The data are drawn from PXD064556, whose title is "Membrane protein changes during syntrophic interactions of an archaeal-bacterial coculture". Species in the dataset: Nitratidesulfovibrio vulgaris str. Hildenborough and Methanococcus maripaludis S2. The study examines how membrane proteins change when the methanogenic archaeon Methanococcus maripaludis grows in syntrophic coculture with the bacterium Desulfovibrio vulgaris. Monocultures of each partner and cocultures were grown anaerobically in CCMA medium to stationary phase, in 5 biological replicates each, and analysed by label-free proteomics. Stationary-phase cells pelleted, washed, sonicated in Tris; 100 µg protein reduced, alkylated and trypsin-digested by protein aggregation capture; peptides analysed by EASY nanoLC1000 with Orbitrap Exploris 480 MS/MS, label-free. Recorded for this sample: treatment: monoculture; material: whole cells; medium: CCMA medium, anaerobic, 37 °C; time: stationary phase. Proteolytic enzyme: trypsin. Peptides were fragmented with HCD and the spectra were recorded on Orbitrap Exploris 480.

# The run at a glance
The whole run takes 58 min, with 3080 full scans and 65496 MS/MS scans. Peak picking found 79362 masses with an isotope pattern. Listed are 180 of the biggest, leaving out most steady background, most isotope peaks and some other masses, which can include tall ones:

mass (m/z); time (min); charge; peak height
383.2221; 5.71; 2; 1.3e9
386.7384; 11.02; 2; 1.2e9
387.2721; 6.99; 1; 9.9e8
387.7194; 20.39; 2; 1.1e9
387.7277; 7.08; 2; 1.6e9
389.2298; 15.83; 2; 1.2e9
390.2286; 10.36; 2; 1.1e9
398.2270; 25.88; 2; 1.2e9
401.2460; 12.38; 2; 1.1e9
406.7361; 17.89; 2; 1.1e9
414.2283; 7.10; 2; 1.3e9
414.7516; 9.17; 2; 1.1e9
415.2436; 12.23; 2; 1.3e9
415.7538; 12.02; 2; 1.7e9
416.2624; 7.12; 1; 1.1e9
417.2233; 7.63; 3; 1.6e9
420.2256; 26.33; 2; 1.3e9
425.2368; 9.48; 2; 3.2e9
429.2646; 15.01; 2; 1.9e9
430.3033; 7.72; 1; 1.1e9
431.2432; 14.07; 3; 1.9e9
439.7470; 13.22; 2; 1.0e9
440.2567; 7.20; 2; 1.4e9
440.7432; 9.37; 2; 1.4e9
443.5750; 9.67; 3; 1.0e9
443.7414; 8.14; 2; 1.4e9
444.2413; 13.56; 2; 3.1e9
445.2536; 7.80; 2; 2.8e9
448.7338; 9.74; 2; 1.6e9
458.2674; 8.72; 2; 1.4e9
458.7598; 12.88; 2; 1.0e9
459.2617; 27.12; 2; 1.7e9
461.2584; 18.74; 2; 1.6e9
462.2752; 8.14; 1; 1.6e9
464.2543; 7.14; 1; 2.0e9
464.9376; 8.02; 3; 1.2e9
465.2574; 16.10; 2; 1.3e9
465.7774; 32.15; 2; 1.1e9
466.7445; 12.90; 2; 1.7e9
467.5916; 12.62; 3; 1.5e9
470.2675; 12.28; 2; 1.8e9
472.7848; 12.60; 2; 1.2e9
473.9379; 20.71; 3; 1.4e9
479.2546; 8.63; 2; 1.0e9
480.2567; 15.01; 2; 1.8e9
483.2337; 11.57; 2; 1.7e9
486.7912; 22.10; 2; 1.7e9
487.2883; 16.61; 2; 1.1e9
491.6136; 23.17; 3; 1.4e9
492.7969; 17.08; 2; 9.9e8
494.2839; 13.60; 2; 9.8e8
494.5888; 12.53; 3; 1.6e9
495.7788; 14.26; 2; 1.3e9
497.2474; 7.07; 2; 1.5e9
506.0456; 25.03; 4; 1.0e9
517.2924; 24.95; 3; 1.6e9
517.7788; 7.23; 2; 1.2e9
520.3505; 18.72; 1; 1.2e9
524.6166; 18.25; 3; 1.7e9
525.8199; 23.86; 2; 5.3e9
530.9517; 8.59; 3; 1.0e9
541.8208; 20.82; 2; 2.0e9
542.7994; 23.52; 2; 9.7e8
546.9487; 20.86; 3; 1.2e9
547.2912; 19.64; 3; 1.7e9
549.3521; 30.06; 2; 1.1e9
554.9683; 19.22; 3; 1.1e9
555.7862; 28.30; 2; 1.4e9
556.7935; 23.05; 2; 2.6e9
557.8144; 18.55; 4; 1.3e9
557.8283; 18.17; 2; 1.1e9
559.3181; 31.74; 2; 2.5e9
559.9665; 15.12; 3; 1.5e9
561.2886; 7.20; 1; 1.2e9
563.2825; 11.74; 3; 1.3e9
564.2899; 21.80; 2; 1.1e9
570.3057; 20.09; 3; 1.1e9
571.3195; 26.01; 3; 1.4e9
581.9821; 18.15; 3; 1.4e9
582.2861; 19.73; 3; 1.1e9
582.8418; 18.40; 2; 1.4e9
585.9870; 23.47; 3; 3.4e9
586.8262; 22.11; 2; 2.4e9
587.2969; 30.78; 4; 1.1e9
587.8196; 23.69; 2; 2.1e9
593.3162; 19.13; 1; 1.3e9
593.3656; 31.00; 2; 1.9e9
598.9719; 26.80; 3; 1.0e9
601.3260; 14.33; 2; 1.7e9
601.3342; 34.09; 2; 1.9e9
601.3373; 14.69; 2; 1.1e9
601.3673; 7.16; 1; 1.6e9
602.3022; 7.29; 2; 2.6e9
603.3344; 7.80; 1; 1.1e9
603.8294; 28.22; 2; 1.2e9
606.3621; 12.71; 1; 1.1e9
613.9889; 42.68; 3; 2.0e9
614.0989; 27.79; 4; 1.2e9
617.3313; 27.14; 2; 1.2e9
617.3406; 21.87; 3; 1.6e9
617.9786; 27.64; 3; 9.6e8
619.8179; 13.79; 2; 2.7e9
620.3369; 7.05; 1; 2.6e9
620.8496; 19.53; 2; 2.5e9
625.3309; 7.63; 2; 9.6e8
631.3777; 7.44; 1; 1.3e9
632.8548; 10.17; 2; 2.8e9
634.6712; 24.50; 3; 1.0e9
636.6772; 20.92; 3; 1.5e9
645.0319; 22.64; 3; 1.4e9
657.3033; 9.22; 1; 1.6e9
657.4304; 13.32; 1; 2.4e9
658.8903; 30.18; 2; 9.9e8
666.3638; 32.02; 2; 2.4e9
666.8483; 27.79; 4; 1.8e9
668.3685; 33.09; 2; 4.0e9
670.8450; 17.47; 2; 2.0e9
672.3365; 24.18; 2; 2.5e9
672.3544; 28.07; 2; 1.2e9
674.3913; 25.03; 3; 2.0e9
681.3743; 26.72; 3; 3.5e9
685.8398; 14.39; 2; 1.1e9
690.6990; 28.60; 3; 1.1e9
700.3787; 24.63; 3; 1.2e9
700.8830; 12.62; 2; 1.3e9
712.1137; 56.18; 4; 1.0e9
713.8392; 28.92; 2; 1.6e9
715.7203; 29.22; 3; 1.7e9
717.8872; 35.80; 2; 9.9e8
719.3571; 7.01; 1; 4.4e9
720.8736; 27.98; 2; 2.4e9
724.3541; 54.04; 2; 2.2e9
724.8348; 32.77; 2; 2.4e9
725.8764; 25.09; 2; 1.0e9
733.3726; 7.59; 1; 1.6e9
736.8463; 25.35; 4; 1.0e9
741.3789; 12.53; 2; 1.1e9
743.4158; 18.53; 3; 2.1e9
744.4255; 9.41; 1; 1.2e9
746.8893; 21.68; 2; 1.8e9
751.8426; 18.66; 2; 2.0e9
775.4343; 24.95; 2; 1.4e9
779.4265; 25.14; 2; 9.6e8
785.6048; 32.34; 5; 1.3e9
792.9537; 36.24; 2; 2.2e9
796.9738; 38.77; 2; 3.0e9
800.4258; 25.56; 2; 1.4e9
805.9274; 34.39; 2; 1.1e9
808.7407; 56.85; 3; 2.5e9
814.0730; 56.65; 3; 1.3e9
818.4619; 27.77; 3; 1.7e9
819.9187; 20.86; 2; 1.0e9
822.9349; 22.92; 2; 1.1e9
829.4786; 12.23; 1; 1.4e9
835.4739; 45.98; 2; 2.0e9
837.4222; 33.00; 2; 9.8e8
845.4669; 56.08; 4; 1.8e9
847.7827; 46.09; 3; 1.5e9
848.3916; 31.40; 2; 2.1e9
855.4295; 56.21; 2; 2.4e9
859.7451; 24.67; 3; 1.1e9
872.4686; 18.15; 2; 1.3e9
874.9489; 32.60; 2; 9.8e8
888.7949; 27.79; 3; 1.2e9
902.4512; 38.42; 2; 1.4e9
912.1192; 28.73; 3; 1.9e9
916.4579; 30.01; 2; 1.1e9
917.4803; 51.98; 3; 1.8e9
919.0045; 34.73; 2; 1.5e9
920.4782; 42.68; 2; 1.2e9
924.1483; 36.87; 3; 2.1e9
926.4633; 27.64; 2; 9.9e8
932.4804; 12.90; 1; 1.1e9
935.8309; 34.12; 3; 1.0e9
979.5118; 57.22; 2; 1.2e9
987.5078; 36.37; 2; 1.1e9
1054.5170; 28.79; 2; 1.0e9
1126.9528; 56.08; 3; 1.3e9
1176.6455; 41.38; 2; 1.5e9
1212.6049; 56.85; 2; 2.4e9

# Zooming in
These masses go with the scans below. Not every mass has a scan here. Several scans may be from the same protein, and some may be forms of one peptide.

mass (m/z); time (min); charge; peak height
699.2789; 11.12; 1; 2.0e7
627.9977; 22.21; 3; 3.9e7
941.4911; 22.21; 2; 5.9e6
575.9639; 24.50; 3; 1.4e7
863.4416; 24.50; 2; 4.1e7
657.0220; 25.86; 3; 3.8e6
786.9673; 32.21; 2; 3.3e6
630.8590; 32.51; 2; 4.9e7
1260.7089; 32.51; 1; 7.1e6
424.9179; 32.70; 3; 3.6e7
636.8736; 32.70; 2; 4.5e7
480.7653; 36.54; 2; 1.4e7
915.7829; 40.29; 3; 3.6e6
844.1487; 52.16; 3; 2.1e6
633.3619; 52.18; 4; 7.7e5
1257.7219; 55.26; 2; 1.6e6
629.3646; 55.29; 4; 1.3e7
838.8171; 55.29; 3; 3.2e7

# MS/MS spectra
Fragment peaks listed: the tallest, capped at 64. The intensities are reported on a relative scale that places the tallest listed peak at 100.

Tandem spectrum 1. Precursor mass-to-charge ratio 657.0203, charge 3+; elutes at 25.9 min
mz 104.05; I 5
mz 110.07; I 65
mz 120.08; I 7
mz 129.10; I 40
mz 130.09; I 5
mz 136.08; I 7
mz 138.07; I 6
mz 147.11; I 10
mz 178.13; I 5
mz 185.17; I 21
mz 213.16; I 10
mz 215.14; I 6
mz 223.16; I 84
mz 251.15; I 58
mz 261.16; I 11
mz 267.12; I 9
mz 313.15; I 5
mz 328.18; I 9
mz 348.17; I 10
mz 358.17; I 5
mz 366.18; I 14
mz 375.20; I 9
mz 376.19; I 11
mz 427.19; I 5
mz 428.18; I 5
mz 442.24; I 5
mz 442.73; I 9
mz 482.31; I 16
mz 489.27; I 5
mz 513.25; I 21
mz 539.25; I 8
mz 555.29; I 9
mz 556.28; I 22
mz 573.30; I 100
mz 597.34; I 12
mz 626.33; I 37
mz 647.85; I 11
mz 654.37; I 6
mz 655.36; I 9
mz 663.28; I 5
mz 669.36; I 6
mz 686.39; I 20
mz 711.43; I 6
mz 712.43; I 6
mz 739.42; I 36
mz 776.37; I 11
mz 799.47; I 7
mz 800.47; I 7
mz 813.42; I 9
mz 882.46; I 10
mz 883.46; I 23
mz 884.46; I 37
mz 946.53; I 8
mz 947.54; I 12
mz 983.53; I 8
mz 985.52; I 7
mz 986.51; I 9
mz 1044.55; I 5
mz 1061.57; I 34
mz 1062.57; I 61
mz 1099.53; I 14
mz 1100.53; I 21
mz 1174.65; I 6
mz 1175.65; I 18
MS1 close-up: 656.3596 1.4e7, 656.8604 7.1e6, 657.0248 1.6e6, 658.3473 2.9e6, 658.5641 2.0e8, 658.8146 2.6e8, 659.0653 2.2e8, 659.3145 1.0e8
Fragment assignments: -
Peptide: unidentified

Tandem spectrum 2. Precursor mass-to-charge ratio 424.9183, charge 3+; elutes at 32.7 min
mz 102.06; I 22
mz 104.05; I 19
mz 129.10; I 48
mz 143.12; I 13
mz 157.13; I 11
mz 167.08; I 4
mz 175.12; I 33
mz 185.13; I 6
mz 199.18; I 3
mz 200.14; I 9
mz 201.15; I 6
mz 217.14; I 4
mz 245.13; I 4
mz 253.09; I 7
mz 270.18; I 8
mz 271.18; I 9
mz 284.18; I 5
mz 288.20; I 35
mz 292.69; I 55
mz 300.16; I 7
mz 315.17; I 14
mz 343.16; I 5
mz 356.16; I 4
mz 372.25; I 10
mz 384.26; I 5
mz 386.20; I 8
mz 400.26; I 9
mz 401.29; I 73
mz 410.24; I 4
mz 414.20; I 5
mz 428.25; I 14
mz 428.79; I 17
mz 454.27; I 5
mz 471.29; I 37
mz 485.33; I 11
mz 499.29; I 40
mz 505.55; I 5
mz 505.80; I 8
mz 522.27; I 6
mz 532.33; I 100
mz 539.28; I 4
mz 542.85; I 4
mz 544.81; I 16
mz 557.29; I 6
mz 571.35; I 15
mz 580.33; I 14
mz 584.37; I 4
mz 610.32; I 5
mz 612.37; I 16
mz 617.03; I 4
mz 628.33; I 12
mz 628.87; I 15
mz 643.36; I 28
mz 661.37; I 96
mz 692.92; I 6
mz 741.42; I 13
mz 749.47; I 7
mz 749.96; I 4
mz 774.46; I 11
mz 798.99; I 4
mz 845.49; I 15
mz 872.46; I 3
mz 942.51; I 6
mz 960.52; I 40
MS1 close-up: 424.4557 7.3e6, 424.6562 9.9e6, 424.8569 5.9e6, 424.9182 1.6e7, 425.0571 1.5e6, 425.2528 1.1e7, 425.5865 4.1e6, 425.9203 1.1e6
Fragment assignments:
| m/z | ion |
|---|---|
| 175.12 | y1 |
| 288.20 | y2 |
| 401.29 | y3 |
| 201.15 | y3(2+) |
| 532.33 | y4 |
| 661.37 | y5 |
| 774.46 | y6 |
| 845.49 | y7 |
| 960.52 | y8 |
| 544.81 | y9(2+) |
| 580.33 | y10(2+) |
| 185.13 | b2 |
| 428.25 | b4 |
| 499.29 | b5 |
| 612.37 | b6 |
| 741.42 | b7 |
| 872.46 | b8 |
| 271.18 | y2-NH3 |
| 384.26 | y3-NH3 |
| 643.36 | y5-H2O |
| 942.51 | y8-H2O |
| 410.24 | b4-H2O |
| 157.13 | a2 |
| 400.26 | a4 |
| 471.29 | a5 |
| 200.14 | int. AK |
| 217.14 | int. ML-CO |
| 245.13 | int. ML |
| 300.16 | int. DAI |
| 315.17 | int. AKD |
| 386.20 | int. AKDA |
| 102.06 | immonium E |
| 104.05 | immonium M |
Peptide: IAKDAIEMLLR - very high, 99%
Source protein: K Homology domain-containing protein (MMP0605, Q6LZL9)

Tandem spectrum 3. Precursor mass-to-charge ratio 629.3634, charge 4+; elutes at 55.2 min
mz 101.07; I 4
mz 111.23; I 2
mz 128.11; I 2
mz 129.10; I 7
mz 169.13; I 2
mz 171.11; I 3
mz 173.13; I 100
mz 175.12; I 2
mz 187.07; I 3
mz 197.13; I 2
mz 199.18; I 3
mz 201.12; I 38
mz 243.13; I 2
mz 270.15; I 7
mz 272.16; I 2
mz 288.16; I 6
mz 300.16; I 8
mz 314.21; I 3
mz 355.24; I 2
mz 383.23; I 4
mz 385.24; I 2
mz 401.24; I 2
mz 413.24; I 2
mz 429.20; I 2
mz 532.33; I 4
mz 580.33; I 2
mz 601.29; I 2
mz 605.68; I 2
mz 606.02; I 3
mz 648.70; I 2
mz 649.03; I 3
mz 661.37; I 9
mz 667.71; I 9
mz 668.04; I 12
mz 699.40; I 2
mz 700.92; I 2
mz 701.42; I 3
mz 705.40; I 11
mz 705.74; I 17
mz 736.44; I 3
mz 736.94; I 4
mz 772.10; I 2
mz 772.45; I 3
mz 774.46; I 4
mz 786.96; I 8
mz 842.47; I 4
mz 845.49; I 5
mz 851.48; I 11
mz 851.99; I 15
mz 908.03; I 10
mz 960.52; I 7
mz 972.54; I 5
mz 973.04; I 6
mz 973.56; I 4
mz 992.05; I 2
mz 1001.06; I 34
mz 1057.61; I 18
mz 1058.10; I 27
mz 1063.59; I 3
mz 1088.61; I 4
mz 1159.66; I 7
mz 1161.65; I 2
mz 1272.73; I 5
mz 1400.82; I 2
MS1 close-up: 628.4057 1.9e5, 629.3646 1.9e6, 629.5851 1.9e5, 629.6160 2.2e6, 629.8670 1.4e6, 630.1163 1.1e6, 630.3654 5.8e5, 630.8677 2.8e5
Compared with scan 2, this peptide measures about 1241.69 Da heavier. The peaks in common include scan 2's y1, y4, y5, y6, y7, y8 and y10(2+).
Fragment assignments:
| m/z | ion |
|---|---|
| 175.12 | y1 |
| 532.33 | y4 |
| 661.37 | y5 |
| 774.46 | y6 |
| 845.49 | y7 |
| 960.52 | y8 |
| 1088.61 | y9 |
| 1159.66 | y10 |
| 580.33 | y10(2+) |
| 1272.73 | y11 |
| 1400.82 | y12 |
| 700.92 | y12(2+) |
| 736.44 | y13(2+) |
| 786.96 | y14(2+) |
| 851.48 | y15(2+) |
| 908.03 | y16(2+) |
| 605.68 | y16(3+) |
| 972.54 | y17(2+) |
| 648.70 | y17(3+) |
| 1001.06 | y18(2+) |
| 667.71 | y18(3+) |
| 1057.61 | y19(2+) |
| 705.40 | y19(3+) |
| 772.10 | y21(3+) |
| 201.12 | b2 |
| 288.16 | b3 |
| 401.24 | b4 |
| 992.05 | b19(2+) |
| 842.47 | y15-H2O(2+) |
| 270.15 | b3-H2O |
| 383.23 | b4-H2O |
| 1161.65 | b22-H2O(2+) |
| 173.13 | a2 |
| 171.11 | int. IG |
| 187.07 | int. GE |
| 243.13 | int. EI |
| 300.16 | int. IGE |
| 314.21 | int. SII |
| 413.24 | int. IIGE |
| 429.20 | int. GEIE |
| 606.02 | y16(3+) M+1 |
| 649.03 | y17(3+) M+1 |
| 668.04 | y18(3+) M+1 |
| 701.42 | y12(2+) M+1 |
| 705.74 | y19(3+) M+1 |
| 736.94 | y13(2+) M+1 |
| 851.99 | y15(2+) M+1 |
| 973.04 | y17(2+) M+1 |
| 1058.10 | y19(2+) M+1 |
Peptide: TVSIIGEIETAKIAKDAIEMLLR - very high, 99%
Source protein: K Homology domain-containing protein (MMP0605, Q6LZL9)

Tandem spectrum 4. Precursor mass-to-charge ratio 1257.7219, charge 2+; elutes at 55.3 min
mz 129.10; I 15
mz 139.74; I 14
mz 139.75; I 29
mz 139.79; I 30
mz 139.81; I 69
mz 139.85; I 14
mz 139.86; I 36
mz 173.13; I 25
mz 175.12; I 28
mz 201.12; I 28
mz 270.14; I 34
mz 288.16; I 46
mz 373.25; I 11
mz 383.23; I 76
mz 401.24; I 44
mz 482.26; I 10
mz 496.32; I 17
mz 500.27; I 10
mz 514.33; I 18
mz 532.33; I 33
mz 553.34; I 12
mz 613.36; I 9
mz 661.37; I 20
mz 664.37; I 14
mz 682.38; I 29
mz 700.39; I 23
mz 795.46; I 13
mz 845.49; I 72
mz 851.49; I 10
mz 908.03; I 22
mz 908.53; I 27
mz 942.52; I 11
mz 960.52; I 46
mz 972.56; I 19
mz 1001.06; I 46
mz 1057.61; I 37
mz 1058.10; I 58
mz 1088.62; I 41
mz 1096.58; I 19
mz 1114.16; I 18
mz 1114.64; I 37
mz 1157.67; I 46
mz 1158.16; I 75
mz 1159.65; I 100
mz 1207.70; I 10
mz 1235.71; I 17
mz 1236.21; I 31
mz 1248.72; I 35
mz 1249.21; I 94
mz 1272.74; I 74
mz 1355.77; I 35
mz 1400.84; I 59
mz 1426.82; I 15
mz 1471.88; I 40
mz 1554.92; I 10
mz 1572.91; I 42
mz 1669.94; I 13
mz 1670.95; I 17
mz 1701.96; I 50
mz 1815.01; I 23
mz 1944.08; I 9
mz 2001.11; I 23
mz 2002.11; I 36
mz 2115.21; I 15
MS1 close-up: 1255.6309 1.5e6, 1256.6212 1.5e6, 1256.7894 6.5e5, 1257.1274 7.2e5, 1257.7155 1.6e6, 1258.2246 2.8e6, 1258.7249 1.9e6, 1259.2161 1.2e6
The same neutral mass as scan 3, in a different charge state and at about the same time. Shared peaks include that scan's y10, y11, y12, y15(2+), y16(2+), y17(2+), y18(2+) and y19(2+).
Fragment assignments:
| m/z | ion |
|---|---|
| 175.12 | y1 |
| 532.33 | y4 |
| 661.37 | y5 |
| 845.49 | y7 |
| 960.52 | y8 |
| 1088.62 | y9 |
| 1159.65 | y10 |
| 1272.74 | y11 |
| 1400.84 | y12 |
| 1471.88 | y13 |
| 1572.91 | y14 |
| 1701.96 | y15 |
| 851.49 | y15(2+) |
| 908.03 | y16(2+) |
| 1944.08 | y17 |
| 972.56 | y17(2+) |
| 2001.11 | y18 |
| 1001.06 | y18(2+) |
| 1057.61 | y19(2+) |
| 1157.67 | y21(2+) |
| 201.12 | b2 |
| 288.16 | b3 |
| 401.24 | b4 |
| 514.33 | b5 |
| 700.39 | b7 |
| 942.52 | b9 |
| 1355.77 | b13 |
| 1426.82 | b14 |
| 1554.92 | b15 |
| 1669.94 | b16 |
| 270.14 | b3-H2O |
| 383.23 | b4-H2O |
| 496.32 | b5-H2O |
| 553.34 | b6-H2O |
| 682.38 | b7-H2O |
| 795.46 | b8-H2O |
| 1096.58 | b11-H2O |
| 173.13 | a2 |
| 373.25 | a4 |
| 1248.72 | parent-H2O(2+) |
| 1249.21 | parent-NH3(2+) |
| 908.53 | y16(2+) M+1 |
| 1058.10 | y19(2+) M+1 |
| 1670.95 | b16 M+1 |
| 2002.11 | y18 M+1 |
Peptide: TVSIIGEIETAKIAKDAIEMLLR - very high, 99%
Source protein: K Homology domain-containing protein (MMP0605, Q6LZL9)

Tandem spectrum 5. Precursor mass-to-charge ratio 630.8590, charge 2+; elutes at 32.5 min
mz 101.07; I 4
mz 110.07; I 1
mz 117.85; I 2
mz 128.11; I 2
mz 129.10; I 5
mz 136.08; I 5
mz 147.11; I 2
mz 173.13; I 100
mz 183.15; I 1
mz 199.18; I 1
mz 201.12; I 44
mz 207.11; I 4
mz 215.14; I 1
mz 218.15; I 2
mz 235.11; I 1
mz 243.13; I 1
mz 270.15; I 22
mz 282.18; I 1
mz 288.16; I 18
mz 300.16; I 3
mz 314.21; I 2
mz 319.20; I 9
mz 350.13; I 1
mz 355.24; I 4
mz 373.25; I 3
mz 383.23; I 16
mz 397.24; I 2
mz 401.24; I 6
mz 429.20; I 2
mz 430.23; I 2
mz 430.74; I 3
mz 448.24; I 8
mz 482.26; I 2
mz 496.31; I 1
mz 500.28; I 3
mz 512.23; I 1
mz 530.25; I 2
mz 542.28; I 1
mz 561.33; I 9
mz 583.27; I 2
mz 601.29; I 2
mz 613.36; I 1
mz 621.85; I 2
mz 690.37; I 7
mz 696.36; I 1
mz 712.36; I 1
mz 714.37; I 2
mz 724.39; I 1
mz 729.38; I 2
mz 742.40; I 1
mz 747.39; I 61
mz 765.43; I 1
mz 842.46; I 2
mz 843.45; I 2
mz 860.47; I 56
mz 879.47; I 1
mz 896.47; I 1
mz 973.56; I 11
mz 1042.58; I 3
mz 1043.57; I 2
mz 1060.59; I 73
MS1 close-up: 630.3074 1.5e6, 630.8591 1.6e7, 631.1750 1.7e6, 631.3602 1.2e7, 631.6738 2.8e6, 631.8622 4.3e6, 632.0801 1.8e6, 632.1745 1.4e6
Relative to scan 3, the neutral mass is about 1253.72 Da lighter. Shared peaks include that scan's b2, b3 and b4. Shifted by that mass, divided by the ion's charge: scan 3's y19(2+) to 430.74 (y8(2+) here).
Fragment assignments:
| m/z | ion |
|---|---|
| 147.11 | y1 |
| 218.15 | y2 |
| 319.20 | y3 |
| 448.24 | y4 |
| 561.33 | y5 |
| 690.37 | y6 |
| 747.39 | y7 |
| 860.47 | y8 |
| 430.74 | y8(2+) |
| 973.56 | y9 |
| 1060.59 | y10 |
| 201.12 | b2 |
| 288.16 | b3 |
| 401.24 | b4 |
| 1043.57 | b10 |
| 129.10 | y1-H2O |
| 430.23 | y4-H2O |
| 729.38 | y7-H2O |
| 842.46 | y8-H2O |
| 843.45 | y8-NH3 |
| 1042.58 | y10-H2O |
| 270.15 | b3-H2O |
| 383.23 | b4-H2O |
| 496.31 | b5-H2O |
| 173.13 | a2 |
| 373.25 | a4 |
| 621.85 | parent-H2O(2+) |
| 215.14 | int. EI-CO |
| 243.13 | int. EI |
| 300.16 | int. IGE |
| 314.21 | int. SII |
| 429.20 | int. GEIE |
Peptide: TVSIIGEIETAK - very high, 99%
Source protein: K Homology domain-containing protein (MMP0605, Q6LZL9)

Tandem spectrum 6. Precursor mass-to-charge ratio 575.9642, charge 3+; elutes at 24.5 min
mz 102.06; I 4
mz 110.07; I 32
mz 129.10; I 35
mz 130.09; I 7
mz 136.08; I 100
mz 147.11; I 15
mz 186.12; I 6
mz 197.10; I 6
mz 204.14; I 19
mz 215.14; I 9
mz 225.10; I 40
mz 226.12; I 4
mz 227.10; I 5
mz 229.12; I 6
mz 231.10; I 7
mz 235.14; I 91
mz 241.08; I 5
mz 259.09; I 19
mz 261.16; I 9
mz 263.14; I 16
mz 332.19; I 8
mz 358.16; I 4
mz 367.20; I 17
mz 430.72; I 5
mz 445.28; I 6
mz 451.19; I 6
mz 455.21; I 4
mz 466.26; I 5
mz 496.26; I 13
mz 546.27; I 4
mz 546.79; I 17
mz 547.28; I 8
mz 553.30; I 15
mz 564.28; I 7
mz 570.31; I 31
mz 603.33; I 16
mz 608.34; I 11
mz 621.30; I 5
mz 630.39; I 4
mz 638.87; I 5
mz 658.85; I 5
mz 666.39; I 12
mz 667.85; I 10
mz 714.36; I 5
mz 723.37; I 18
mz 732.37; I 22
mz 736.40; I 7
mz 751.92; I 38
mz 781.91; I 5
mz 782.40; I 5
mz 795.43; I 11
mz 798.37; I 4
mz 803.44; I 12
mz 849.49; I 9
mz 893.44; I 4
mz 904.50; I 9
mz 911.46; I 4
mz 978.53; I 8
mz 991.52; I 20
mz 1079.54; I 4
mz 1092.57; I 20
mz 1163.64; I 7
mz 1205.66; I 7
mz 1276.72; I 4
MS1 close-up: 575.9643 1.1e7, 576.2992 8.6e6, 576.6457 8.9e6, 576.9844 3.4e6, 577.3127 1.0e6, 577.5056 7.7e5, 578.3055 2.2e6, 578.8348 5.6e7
Fragment assignments:
| m/z | ion |
|---|---|
| 147.11 | y1 |
| 204.14 | y2 |
| 367.20 | y3 |
| 466.26 | y4 |
| 553.30 | y5 |
| 666.39 | y6 |
| 803.44 | y7 |
| 904.50 | y8 |
| 991.52 | y9 |
| 496.26 | y9(2+) |
| 1092.57 | y10 |
| 546.79 | y10(2+) |
| 1205.66 | y11 |
| 603.33 | y11(2+) |
| 667.85 | y12(2+) |
| 732.37 | y13(2+) |
| 781.91 | y14(2+) |
| 263.14 | b2 |
| 129.10 | y1-H2O |
| 130.09 | y1-NH3 |
| 186.12 | y2-H2O |
| 658.85 | y12-H2O(2+) |
| 723.37 | y13-H2O(2+) |
| 235.14 | a2 |
| 215.14 | int. LT |
| 229.12 | int. VE |
| 231.10 | int. EE-CO |
| 241.08 | int. EE-H2O |
| 259.09 | int. EE |
| 358.16 | int. VEE |
| 102.06 | immonium E |
| 110.07 | immonium H |
| 136.08 | immonium Y |
Peptide: YVEELTSTHISVYGK - very high, 99%
Source protein: K Homology domain-containing protein (MMP0605, Q6LZL9)

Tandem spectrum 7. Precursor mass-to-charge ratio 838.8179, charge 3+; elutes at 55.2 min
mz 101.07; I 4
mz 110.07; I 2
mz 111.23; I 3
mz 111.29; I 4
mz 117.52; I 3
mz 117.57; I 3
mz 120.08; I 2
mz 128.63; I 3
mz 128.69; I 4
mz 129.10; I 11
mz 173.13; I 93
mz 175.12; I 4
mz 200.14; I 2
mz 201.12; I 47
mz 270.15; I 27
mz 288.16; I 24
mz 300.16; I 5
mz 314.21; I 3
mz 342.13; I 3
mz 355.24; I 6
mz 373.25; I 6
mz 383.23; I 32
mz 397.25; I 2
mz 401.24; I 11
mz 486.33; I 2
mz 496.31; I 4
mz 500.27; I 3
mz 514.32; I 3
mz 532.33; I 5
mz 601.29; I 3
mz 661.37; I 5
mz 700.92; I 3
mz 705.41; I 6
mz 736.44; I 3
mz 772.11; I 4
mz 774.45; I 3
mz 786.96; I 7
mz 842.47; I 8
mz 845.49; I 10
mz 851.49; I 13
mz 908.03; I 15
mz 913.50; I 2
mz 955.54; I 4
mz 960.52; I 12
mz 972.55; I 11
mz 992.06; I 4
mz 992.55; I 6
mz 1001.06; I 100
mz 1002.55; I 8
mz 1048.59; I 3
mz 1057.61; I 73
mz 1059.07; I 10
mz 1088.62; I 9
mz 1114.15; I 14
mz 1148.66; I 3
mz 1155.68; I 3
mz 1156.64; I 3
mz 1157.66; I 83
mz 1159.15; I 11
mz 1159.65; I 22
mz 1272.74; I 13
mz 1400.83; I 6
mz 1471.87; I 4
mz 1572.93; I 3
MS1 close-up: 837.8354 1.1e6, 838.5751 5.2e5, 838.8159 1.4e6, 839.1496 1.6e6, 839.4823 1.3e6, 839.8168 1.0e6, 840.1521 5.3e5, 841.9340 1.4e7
Same neutral mass as scan 4, in a different charge state and at about the same time. Shared peaks include that scan's y13, y14, y15(2+), y16(2+), y17(2+), y18(2+), y19(2+) and y21(2+).
Fragment assignments:
| m/z | ion |
|---|---|
| 175.12 | y1 |
| 532.33 | y4 |
| 661.37 | y5 |
| 774.45 | y6 |
| 845.49 | y7 |
| 960.52 | y8 |
| 1088.62 | y9 |
| 1159.65 | y10 |
| 1272.74 | y11 |
| 1400.83 | y12 |
| 700.92 | y12(2+) |
| 1471.87 | y13 |
| 736.44 | y13(2+) |
| 1572.93 | y14 |
| 786.96 | y14(2+) |
| 851.49 | y15(2+) |
| 908.03 | y16(2+) |
| 972.55 | y17(2+) |
| 1001.06 | y18(2+) |
| 1057.61 | y19(2+) |
| 1114.15 | y20(2+) |
| 1157.66 | y21(2+) |
| 772.11 | y21(3+) |
| 201.12 | b2 |
| 288.16 | b3 |
| 401.24 | b4 |
| 514.32 | b5 |
| 992.06 | b19(2+) |
| 842.47 | y15-H2O(2+) |
| 992.55 | y18-NH3(2+) |
| 1048.59 | y19-H2O(2+) |
| 1148.66 | y21-H2O(2+) |
| 270.15 | b3-H2O |
| 383.23 | b4-H2O |
| 496.31 | b5-H2O |
| 705.41 | b14-NH3(2+) |
| 173.13 | a2 |
| 373.25 | a4 |
| 486.33 | a5 |
| 200.14 | int. AK |
| 300.16 | int. IGE |
| 314.21 | int. SII |
Peptide: TVSIIGEIETAKIAKDAIEMLLR - very high, 99%
Source protein: K Homology domain-containing protein (MMP0605, Q6LZL9)

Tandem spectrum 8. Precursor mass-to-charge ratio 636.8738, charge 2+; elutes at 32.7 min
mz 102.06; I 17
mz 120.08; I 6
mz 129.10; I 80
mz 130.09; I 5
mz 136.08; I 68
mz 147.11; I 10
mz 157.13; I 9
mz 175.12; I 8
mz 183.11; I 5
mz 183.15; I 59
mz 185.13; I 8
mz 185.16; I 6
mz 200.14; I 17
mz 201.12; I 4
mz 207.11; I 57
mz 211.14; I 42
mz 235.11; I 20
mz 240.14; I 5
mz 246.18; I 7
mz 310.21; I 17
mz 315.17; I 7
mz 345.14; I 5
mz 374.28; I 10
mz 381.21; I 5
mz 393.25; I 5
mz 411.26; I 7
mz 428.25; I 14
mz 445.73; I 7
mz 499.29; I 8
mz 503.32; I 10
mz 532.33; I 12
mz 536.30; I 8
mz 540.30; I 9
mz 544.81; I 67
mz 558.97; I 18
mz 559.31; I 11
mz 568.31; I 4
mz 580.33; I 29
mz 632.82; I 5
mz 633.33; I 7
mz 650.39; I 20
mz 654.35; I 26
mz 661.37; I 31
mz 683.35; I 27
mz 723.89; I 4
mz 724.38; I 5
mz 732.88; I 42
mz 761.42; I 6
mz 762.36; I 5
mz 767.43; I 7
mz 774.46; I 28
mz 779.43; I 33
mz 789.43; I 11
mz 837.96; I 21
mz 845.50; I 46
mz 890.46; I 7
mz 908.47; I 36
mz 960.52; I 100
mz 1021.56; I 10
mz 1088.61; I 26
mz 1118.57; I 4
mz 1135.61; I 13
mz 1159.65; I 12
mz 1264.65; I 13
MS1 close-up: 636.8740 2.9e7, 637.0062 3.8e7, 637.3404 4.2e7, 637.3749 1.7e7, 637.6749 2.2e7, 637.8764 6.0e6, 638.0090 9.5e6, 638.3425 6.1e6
The same neutral mass as scan 2, in a different charge state and at about the same time. The peaks in common include that scan's y1, y4, y5, y6, y7, y8, y9(2+) and y10(2+).
Fragment assignments:
| m/z | ion |
|---|---|
| 175.12 | y1 |
| 532.33 | y4 |
| 661.37 | y5 |
| 774.46 | y6 |
| 845.50 | y7 |
| 960.52 | y8 |
| 1088.61 | y9 |
| 544.81 | y9(2+) |
| 1159.65 | y10 |
| 580.33 | y10(2+) |
| 185.13 | b2 |
| 428.25 | b4 |
| 499.29 | b5 |
| 536.30 | y9-NH3(2+) |
| 157.13 | a2 |
| 315.17 | int. AKD |
| 102.06 | immonium E |
Peptide: IAKDAIEMLLR - very high, 99%
Source protein: K Homology domain-containing protein (MMP0605, Q6LZL9)
Probable co-eluting peptide: YAPIVTENLEEFEKVK, charge 3, m/z 637.01; its peaks: y1 147.11, b2 235.11, y2 246.18, y3 374.28, y4 503.32, y5 650.39, y6 779.43, y7 908.47, y8 1021.56, y9 1135.61, y10 1264.65

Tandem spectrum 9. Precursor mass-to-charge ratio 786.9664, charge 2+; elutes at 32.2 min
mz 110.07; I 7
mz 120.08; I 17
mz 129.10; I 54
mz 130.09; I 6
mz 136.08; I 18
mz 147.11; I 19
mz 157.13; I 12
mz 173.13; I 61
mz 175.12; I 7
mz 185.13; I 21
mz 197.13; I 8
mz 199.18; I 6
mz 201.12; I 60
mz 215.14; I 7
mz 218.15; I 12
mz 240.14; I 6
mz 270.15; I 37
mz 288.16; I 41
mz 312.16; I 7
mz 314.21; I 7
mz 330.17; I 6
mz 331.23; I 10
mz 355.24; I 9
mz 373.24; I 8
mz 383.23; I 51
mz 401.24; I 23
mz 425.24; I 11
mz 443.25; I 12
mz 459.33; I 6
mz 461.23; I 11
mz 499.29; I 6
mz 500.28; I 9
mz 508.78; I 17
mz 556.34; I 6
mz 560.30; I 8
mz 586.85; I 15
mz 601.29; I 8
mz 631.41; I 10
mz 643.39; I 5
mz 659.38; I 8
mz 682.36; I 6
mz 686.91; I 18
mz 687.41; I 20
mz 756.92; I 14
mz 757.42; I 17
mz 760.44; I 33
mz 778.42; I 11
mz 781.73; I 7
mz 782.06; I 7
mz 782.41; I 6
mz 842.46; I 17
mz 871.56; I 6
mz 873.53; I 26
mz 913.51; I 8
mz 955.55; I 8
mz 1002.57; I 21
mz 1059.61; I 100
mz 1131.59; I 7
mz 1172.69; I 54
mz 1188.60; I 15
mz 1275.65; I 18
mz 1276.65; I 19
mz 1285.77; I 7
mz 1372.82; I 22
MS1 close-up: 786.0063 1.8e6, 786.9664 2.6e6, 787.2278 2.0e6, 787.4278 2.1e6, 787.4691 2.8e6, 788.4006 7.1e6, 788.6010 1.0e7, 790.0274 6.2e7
Against scan 5, this peptide measures about 312.21 Da heavier. Recurring here: that scan's b2, b3, b4, y1 and y2. Moved by the same mass, divided by the ion's charge: that scan's y3 to 631.41 (y6 here), y7 to 1059.61 (y10 here), y8 to 1172.69 (y11 here), y8(2+) to 586.85 (y11(2+) here), y9 to 1285.77 (y12 here).
Fragment assignments:
| m/z | ion |
|---|---|
| 147.11 | y1 |
| 218.15 | y2 |
| 331.23 | y3 |
| 459.33 | y4 |
| 631.41 | y6 |
| 1059.61 | y10 |
| 1172.69 | y11 |
| 586.85 | y11(2+) |
| 1285.77 | y12 |
| 643.39 | y12(2+) |
| 1372.82 | y13 |
| 686.91 | y13(2+) |
| 201.12 | b2 |
| 288.16 | b3 |
| 401.24 | b4 |
| 129.10 | y1-H2O |
| 130.09 | y1-NH3 |
| 314.21 | y3-NH3 |
| 270.15 | b3-H2O |
| 383.23 | b4-H2O |
| 173.13 | a2 |
| 373.24 | a4 |
| 157.13 | int. IA-CO |
| 185.13 | int. IA |
| 687.41 | y13(2+) M+1 |
Peptide: TVSIIGEIETAKIAK - very high, 99%
Source protein: K Homology domain-containing protein (MMP0605, Q6LZL9)

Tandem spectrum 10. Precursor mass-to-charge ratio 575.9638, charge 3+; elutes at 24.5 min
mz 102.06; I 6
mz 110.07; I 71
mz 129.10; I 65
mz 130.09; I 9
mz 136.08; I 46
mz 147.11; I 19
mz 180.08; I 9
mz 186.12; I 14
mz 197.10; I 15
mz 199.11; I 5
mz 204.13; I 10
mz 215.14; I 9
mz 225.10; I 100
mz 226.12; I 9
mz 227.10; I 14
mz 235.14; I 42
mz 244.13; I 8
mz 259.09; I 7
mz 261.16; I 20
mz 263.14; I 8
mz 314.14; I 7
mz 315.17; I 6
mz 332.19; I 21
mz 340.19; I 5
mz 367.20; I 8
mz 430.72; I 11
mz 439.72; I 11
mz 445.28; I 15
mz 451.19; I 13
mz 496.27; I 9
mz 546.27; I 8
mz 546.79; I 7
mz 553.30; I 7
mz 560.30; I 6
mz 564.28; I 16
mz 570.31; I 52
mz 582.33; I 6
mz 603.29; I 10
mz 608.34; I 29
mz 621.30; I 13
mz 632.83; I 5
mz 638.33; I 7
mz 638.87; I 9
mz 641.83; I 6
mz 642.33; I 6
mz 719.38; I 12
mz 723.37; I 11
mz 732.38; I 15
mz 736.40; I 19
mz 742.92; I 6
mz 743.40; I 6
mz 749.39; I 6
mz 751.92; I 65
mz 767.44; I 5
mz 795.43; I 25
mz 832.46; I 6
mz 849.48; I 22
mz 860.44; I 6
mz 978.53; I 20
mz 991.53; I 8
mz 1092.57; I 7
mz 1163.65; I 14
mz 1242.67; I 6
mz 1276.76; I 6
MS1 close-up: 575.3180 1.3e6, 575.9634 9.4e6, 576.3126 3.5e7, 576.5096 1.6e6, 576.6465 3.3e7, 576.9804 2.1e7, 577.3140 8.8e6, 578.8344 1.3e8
Same precursor as scan 6 and at about the same time. Shared peaks include scan 6's y2, y3, y5, y9, y9(2+), y10, y10(2+) and y13(2+).
Fragment assignments:
| m/z | ion |
|---|---|
| 147.11 | y1 |
| 204.13 | y2 |
| 367.20 | y3 |
| 553.30 | y5 |
| 991.53 | y9 |
| 496.27 | y9(2+) |
| 1092.57 | y10 |
| 546.79 | y10(2+) |
| 732.38 | y13(2+) |
| 263.14 | b2 |
| 129.10 | y1-H2O |
| 130.09 | y1-NH3 |
| 186.12 | y2-H2O |
| 723.37 | y13-H2O(2+) |
| 235.14 | a2 |
| 102.06 | immonium E |
| 110.07 | immonium H |
| 136.08 | immonium Y |
Peptide: YVEELTSTHISVYGK - very high, 99%
Source protein: K Homology domain-containing protein (MMP0605, Q6LZL9)

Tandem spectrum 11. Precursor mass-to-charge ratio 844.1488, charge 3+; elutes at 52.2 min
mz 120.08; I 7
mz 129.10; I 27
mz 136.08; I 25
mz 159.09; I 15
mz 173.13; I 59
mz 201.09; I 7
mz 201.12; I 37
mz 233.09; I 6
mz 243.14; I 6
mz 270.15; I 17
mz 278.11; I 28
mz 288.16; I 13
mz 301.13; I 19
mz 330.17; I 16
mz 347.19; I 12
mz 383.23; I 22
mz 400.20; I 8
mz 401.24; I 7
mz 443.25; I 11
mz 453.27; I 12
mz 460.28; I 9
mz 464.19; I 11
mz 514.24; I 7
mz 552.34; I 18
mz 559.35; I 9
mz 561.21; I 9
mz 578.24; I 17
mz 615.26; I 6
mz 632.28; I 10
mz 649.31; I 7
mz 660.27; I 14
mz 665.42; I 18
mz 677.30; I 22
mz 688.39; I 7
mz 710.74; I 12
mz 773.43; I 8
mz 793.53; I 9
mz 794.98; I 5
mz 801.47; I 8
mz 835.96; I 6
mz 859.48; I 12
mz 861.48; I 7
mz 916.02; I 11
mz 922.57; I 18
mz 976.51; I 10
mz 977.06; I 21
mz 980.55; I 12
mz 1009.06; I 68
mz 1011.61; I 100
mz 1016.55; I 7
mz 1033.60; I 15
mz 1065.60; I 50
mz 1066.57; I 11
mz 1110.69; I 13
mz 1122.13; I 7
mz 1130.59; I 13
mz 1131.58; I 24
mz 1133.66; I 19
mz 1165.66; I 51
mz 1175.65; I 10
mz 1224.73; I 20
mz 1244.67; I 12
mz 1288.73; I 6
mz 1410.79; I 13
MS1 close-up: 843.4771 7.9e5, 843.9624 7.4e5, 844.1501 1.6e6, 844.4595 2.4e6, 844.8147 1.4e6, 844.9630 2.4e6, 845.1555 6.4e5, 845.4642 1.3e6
Against scan 7, this peptide measures about 15.99 Da heavier. Shared peaks include scan 7's b2, b3 and b4. Moved by the same mass, divided by the ion's charge: that scan's y7 to 861.48, y8 to 976.51, y10 to 1175.65, y11 to 1288.73, y15(2+) to 859.48.
Fragment assignments:
| m/z | ion |
|---|---|
| 861.48 | y7 |
| 976.51 | y8 |
| 1175.65 | y10 |
| 1288.73 | y11 |
| 859.48 | y15(2+) |
| 916.02 | y16(2+) |
| 980.55 | y17(2+) |
| 1009.06 | y18(2+) |
| 1065.60 | y19(2+) |
| 1165.66 | y21(2+) |
| 201.12 | b2 |
| 288.16 | b3 |
| 401.24 | b4 |
| 1122.13 | b21(2+) |
| 773.43 | y6-NH3 |
| 1224.73 | y11-CH4SO |
| 977.06 | y18-CH4SO(2+) |
| 1033.60 | y19-CH4SO(2+) |
| 1133.66 | y21-CH4SO(2+) |
| 270.15 | b3-H2O |
| 383.23 | b4-H2O |
| 173.13 | a2 |
Peptide: TVSIIGEIETAKIAKDAIEM[+15.9949]LLR - very high, 99%
Source protein: K Homology domain-containing protein (MMP0605, Q6LZL9)

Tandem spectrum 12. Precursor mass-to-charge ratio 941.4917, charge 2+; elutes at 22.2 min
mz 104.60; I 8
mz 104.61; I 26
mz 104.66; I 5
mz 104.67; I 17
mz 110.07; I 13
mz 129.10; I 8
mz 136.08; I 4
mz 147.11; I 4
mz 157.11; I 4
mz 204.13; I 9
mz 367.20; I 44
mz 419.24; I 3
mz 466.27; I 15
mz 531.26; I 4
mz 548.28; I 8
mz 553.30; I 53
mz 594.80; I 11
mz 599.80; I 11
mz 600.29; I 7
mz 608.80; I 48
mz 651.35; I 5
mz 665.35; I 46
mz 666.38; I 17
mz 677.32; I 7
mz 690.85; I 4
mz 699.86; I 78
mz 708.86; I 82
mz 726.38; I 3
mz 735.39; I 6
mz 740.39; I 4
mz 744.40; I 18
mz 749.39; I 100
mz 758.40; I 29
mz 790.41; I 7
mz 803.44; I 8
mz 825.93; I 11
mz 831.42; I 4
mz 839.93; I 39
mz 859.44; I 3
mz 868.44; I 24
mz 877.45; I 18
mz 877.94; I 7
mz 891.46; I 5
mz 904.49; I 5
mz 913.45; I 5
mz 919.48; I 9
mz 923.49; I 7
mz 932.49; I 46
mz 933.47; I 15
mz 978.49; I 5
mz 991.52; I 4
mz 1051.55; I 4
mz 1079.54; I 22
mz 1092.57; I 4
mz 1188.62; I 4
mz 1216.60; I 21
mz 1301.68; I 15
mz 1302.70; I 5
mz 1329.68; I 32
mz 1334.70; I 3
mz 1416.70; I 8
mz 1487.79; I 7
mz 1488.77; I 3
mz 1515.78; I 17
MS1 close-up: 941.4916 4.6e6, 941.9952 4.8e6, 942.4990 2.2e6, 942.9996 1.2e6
Against scan 6, the neutral mass is about 156.10 Da heavier. The peaks in common include scan 6's y3, y4, y5, y6, y7, y8, y9 and y10. Shifted by that mass: scan 6's b2 to 419.24 (b3 here).
Fragment assignments:
| m/z | ion |
|---|---|
| 147.11 | y1 |
| 204.13 | y2 |
| 367.20 | y3 |
| 466.27 | y4 |
| 553.30 | y5 |
| 666.38 | y6 |
| 803.44 | y7 |
| 904.49 | y8 |
| 991.52 | y9 |
| 1092.57 | y10 |
| 1334.70 | y12 |
| 419.24 | b3 |
| 548.28 | b4 |
| 677.32 | b5 |
| 790.41 | b6 |
| 891.46 | b7 |
| 978.49 | b8 |
| 1079.54 | b9 |
| 1216.60 | b10 |
| 608.80 | b10(2+) |
| 1329.68 | b11 |
| 665.35 | b11(2+) |
| 1416.70 | b12 |
| 708.86 | b12(2+) |
| 1515.78 | b13 |
| 758.40 | b13(2+) |
| 839.93 | b14(2+) |
| 868.44 | b15(2+) |
| 129.10 | y1-H2O |
| 1188.62 | y11-NH3 |
| 531.26 | b4-NH3 |
| 599.80 | b10-H2O(2+) |
| 600.29 | b10-NH3(2+) |
| 699.86 | b12-H2O(2+) |
| 749.39 | b13-H2O(2+) |
| 831.42 | b14-NH3(2+) |
| 1051.55 | a9 |
| 1301.68 | a11 |
| 1487.79 | a13 |
| 932.49 | parent-H2O(2+) |
| 110.07 | immonium H |
| 136.08 | immonium Y |
Peptide: RYVEELTSTHISVYGK - very high, 99%
Source protein: K Homology domain-containing protein (MMP0605, Q6LZL9)

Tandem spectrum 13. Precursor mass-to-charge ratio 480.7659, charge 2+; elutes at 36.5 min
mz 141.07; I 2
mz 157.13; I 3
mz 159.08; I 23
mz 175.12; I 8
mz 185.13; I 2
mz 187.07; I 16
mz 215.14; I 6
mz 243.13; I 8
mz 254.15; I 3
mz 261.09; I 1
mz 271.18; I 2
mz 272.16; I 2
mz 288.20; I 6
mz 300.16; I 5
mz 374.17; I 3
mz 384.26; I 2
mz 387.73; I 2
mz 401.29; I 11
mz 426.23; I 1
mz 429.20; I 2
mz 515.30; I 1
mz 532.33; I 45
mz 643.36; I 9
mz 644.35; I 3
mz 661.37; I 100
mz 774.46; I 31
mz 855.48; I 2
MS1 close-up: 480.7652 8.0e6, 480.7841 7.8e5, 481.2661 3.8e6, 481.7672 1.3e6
Compared with scan 8, the neutral mass is about 312.22 Da lighter. Shared peaks include that scan's y1, y4, y5 and y6. Shifted by that mass: that scan's b5 to 187.07 (b2 here).
Fragment assignments:
| m/z | ion |
|---|---|
| 175.12 | y1 |
| 288.20 | y2 |
| 401.29 | y3 |
| 532.33 | y4 |
| 661.37 | y5 |
| 774.46 | y6 |
| 387.73 | y6(2+) |
| 187.07 | b2 |
| 300.16 | b3 |
| 429.20 | b4 |
| 271.18 | y2-NH3 |
| 384.26 | y3-NH3 |
| 515.30 | y4-NH3 |
| 643.36 | y5-H2O |
| 159.08 | a2 |
| 272.16 | a3 |
| 157.13 | int. AI-CO |
| 185.13 | int. AI |
| 215.14 | int. IE-CO |
| 243.13 | int. IE |
| 261.09 | int. EM |
| 374.17 | int. IEM |
Peptide: DAIEMLLR - very high, 99%
Source protein: K Homology domain-containing protein (MMP0605, Q6LZL9)

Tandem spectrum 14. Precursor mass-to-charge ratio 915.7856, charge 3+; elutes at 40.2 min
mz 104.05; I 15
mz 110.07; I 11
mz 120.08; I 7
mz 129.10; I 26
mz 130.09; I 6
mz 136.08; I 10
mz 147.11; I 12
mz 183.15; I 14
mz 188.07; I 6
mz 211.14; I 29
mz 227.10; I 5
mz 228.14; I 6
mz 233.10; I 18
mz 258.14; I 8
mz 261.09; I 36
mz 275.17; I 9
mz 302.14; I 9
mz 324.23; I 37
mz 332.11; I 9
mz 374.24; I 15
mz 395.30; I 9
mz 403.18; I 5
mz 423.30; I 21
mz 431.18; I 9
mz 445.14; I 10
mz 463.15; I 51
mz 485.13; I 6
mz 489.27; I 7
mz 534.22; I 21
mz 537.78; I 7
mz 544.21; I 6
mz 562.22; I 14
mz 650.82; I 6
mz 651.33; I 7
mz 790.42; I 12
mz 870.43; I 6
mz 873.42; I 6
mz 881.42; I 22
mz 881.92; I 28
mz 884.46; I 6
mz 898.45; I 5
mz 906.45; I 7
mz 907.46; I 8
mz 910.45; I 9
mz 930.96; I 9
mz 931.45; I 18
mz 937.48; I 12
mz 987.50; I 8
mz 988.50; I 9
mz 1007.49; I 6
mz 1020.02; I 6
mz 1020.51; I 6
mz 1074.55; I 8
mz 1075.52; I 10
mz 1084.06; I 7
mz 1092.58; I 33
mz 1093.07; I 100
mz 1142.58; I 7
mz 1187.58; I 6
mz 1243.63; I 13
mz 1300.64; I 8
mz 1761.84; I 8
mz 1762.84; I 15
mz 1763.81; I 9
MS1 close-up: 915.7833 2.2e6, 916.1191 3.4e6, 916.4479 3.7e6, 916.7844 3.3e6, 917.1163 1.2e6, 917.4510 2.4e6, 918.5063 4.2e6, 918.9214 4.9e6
Fragment assignments: -
Peptide: no peptide assigned

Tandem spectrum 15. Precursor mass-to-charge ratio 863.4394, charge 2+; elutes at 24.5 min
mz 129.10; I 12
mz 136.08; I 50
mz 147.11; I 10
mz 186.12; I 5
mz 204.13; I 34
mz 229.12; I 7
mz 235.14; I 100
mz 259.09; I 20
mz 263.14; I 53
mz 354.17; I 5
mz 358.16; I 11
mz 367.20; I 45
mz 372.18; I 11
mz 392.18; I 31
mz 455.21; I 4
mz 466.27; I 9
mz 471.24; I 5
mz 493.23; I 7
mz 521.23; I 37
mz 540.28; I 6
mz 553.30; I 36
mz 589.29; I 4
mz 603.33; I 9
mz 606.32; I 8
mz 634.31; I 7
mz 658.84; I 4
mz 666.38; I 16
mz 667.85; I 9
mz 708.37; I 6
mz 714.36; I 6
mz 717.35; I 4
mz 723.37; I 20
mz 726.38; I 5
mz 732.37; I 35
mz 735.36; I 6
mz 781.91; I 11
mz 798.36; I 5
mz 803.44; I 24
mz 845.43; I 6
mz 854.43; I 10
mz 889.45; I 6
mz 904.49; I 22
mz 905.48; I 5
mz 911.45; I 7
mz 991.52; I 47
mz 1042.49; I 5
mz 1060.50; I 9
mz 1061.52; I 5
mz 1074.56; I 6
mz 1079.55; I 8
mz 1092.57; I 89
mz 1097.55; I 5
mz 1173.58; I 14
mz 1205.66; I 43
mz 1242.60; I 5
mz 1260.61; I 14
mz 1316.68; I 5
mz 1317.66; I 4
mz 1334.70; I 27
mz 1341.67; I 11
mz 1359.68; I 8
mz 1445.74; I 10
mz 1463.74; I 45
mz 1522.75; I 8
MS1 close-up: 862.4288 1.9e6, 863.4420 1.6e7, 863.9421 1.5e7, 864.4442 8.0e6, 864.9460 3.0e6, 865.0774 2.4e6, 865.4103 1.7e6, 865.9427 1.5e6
Same neutral mass as scan 10, at another charge and at about the same time. The peaks in common include that scan's b2, y1, y2, y3, y5, y9, y10 and y13(2+).
Fragment assignments:
| m/z | ion |
|---|---|
| 147.11 | y1 |
| 204.13 | y2 |
| 367.20 | y3 |
| 466.27 | y4 |
| 553.30 | y5 |
| 666.38 | y6 |
| 803.44 | y7 |
| 904.49 | y8 |
| 991.52 | y9 |
| 1092.57 | y10 |
| 1205.66 | y11 |
| 603.33 | y11(2+) |
| 1334.70 | y12 |
| 667.85 | y12(2+) |
| 1463.74 | y13 |
| 732.37 | y13(2+) |
| 781.91 | y14(2+) |
| 263.14 | b2 |
| 392.18 | b3 |
| 521.23 | b4 |
| 634.31 | b5 |
| 735.36 | b6 |
| 1060.50 | b9 |
| 1173.58 | b10 |
| 1260.61 | b11 |
| 1359.68 | b12 |
| 1522.75 | b13 |
| 129.10 | y1-H2O |
| 186.12 | y2-H2O |
| 1074.56 | y10-H2O |
| 1316.68 | y12-H2O |
| 658.84 | y12-H2O(2+) |
| 1445.74 | y13-H2O |
| 723.37 | y13-H2O(2+) |
| 717.35 | b6-H2O |
| 1042.49 | b9-H2O |
| 1242.60 | b11-H2O |
| 1341.67 | b12-H2O |
| 235.14 | a2 |
| 493.23 | a4 |
| 606.32 | a5 |
| 854.43 | parent-H2O(2+) |
| 229.12 | int. VE |
| 259.09 | int. EE |
| 354.17 | int. EEL-H2O |
| 358.16 | int. VEE |
| 372.18 | int. EEL |
| 471.24 | int. VEEL |
| 136.08 | immonium Y |
Peptide: YVEELTSTHISVYGK - very high, 99%
Source protein: K Homology domain-containing protein (MMP0605, Q6LZL9)

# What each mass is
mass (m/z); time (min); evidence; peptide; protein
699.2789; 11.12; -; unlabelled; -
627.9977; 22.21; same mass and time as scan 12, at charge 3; RYVEELTSTHISVYGK; K Homology domain-containing protein (Q6LZL9)
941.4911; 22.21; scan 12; RYVEELTSTHISVYGK; K Homology domain-containing protein (Q6LZL9)
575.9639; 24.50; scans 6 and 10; YVEELTSTHISVYGK; K Homology domain-containing protein (Q6LZL9)
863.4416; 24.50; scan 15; YVEELTSTHISVYGK; K Homology domain-containing protein (Q6LZL9)
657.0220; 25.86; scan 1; unlabelled; -
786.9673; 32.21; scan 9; TVSIIGEIETAKIAK; K Homology domain-containing protein (Q6LZL9)
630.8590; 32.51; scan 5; TVSIIGEIETAK; K Homology domain-containing protein (Q6LZL9)
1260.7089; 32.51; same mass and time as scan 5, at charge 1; TVSIIGEIETAK; K Homology domain-containing protein (Q6LZL9)
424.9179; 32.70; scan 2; IAKDAIEMLLR; K Homology domain-containing protein (Q6LZL9)
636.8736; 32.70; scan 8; IAKDAIEMLLR; K Homology domain-containing protein (Q6LZL9)
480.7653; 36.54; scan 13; DAIEMLLR; K Homology domain-containing protein (Q6LZL9)
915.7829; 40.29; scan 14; unlabelled; -
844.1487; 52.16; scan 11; TVSIIGEIETAKIAKDAIEM[+15.9949]LLR; K Homology domain-containing protein (Q6LZL9)
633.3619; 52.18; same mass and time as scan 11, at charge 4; TVSIIGEIETAKIAKDAIEM[+15.9949]LLR; K Homology domain-containing protein (Q6LZL9)
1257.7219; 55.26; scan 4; TVSIIGEIETAKIAKDAIEMLLR; K Homology domain-containing protein (Q6LZL9)
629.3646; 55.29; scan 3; TVSIIGEIETAKIAKDAIEMLLR; K Homology domain-containing protein (Q6LZL9)
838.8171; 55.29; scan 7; TVSIIGEIETAKIAKDAIEMLLR; K Homology domain-containing protein (Q6LZL9)

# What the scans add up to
- Scans 2, 3, 4, 5, 6, 7, 8, 9, 10, 11, 12, 13 and 15: 7 peptides of K Homology domain-containing protein (MMP0605, Q6LZL9). These scans cover residues 119-157 of its 184 residues.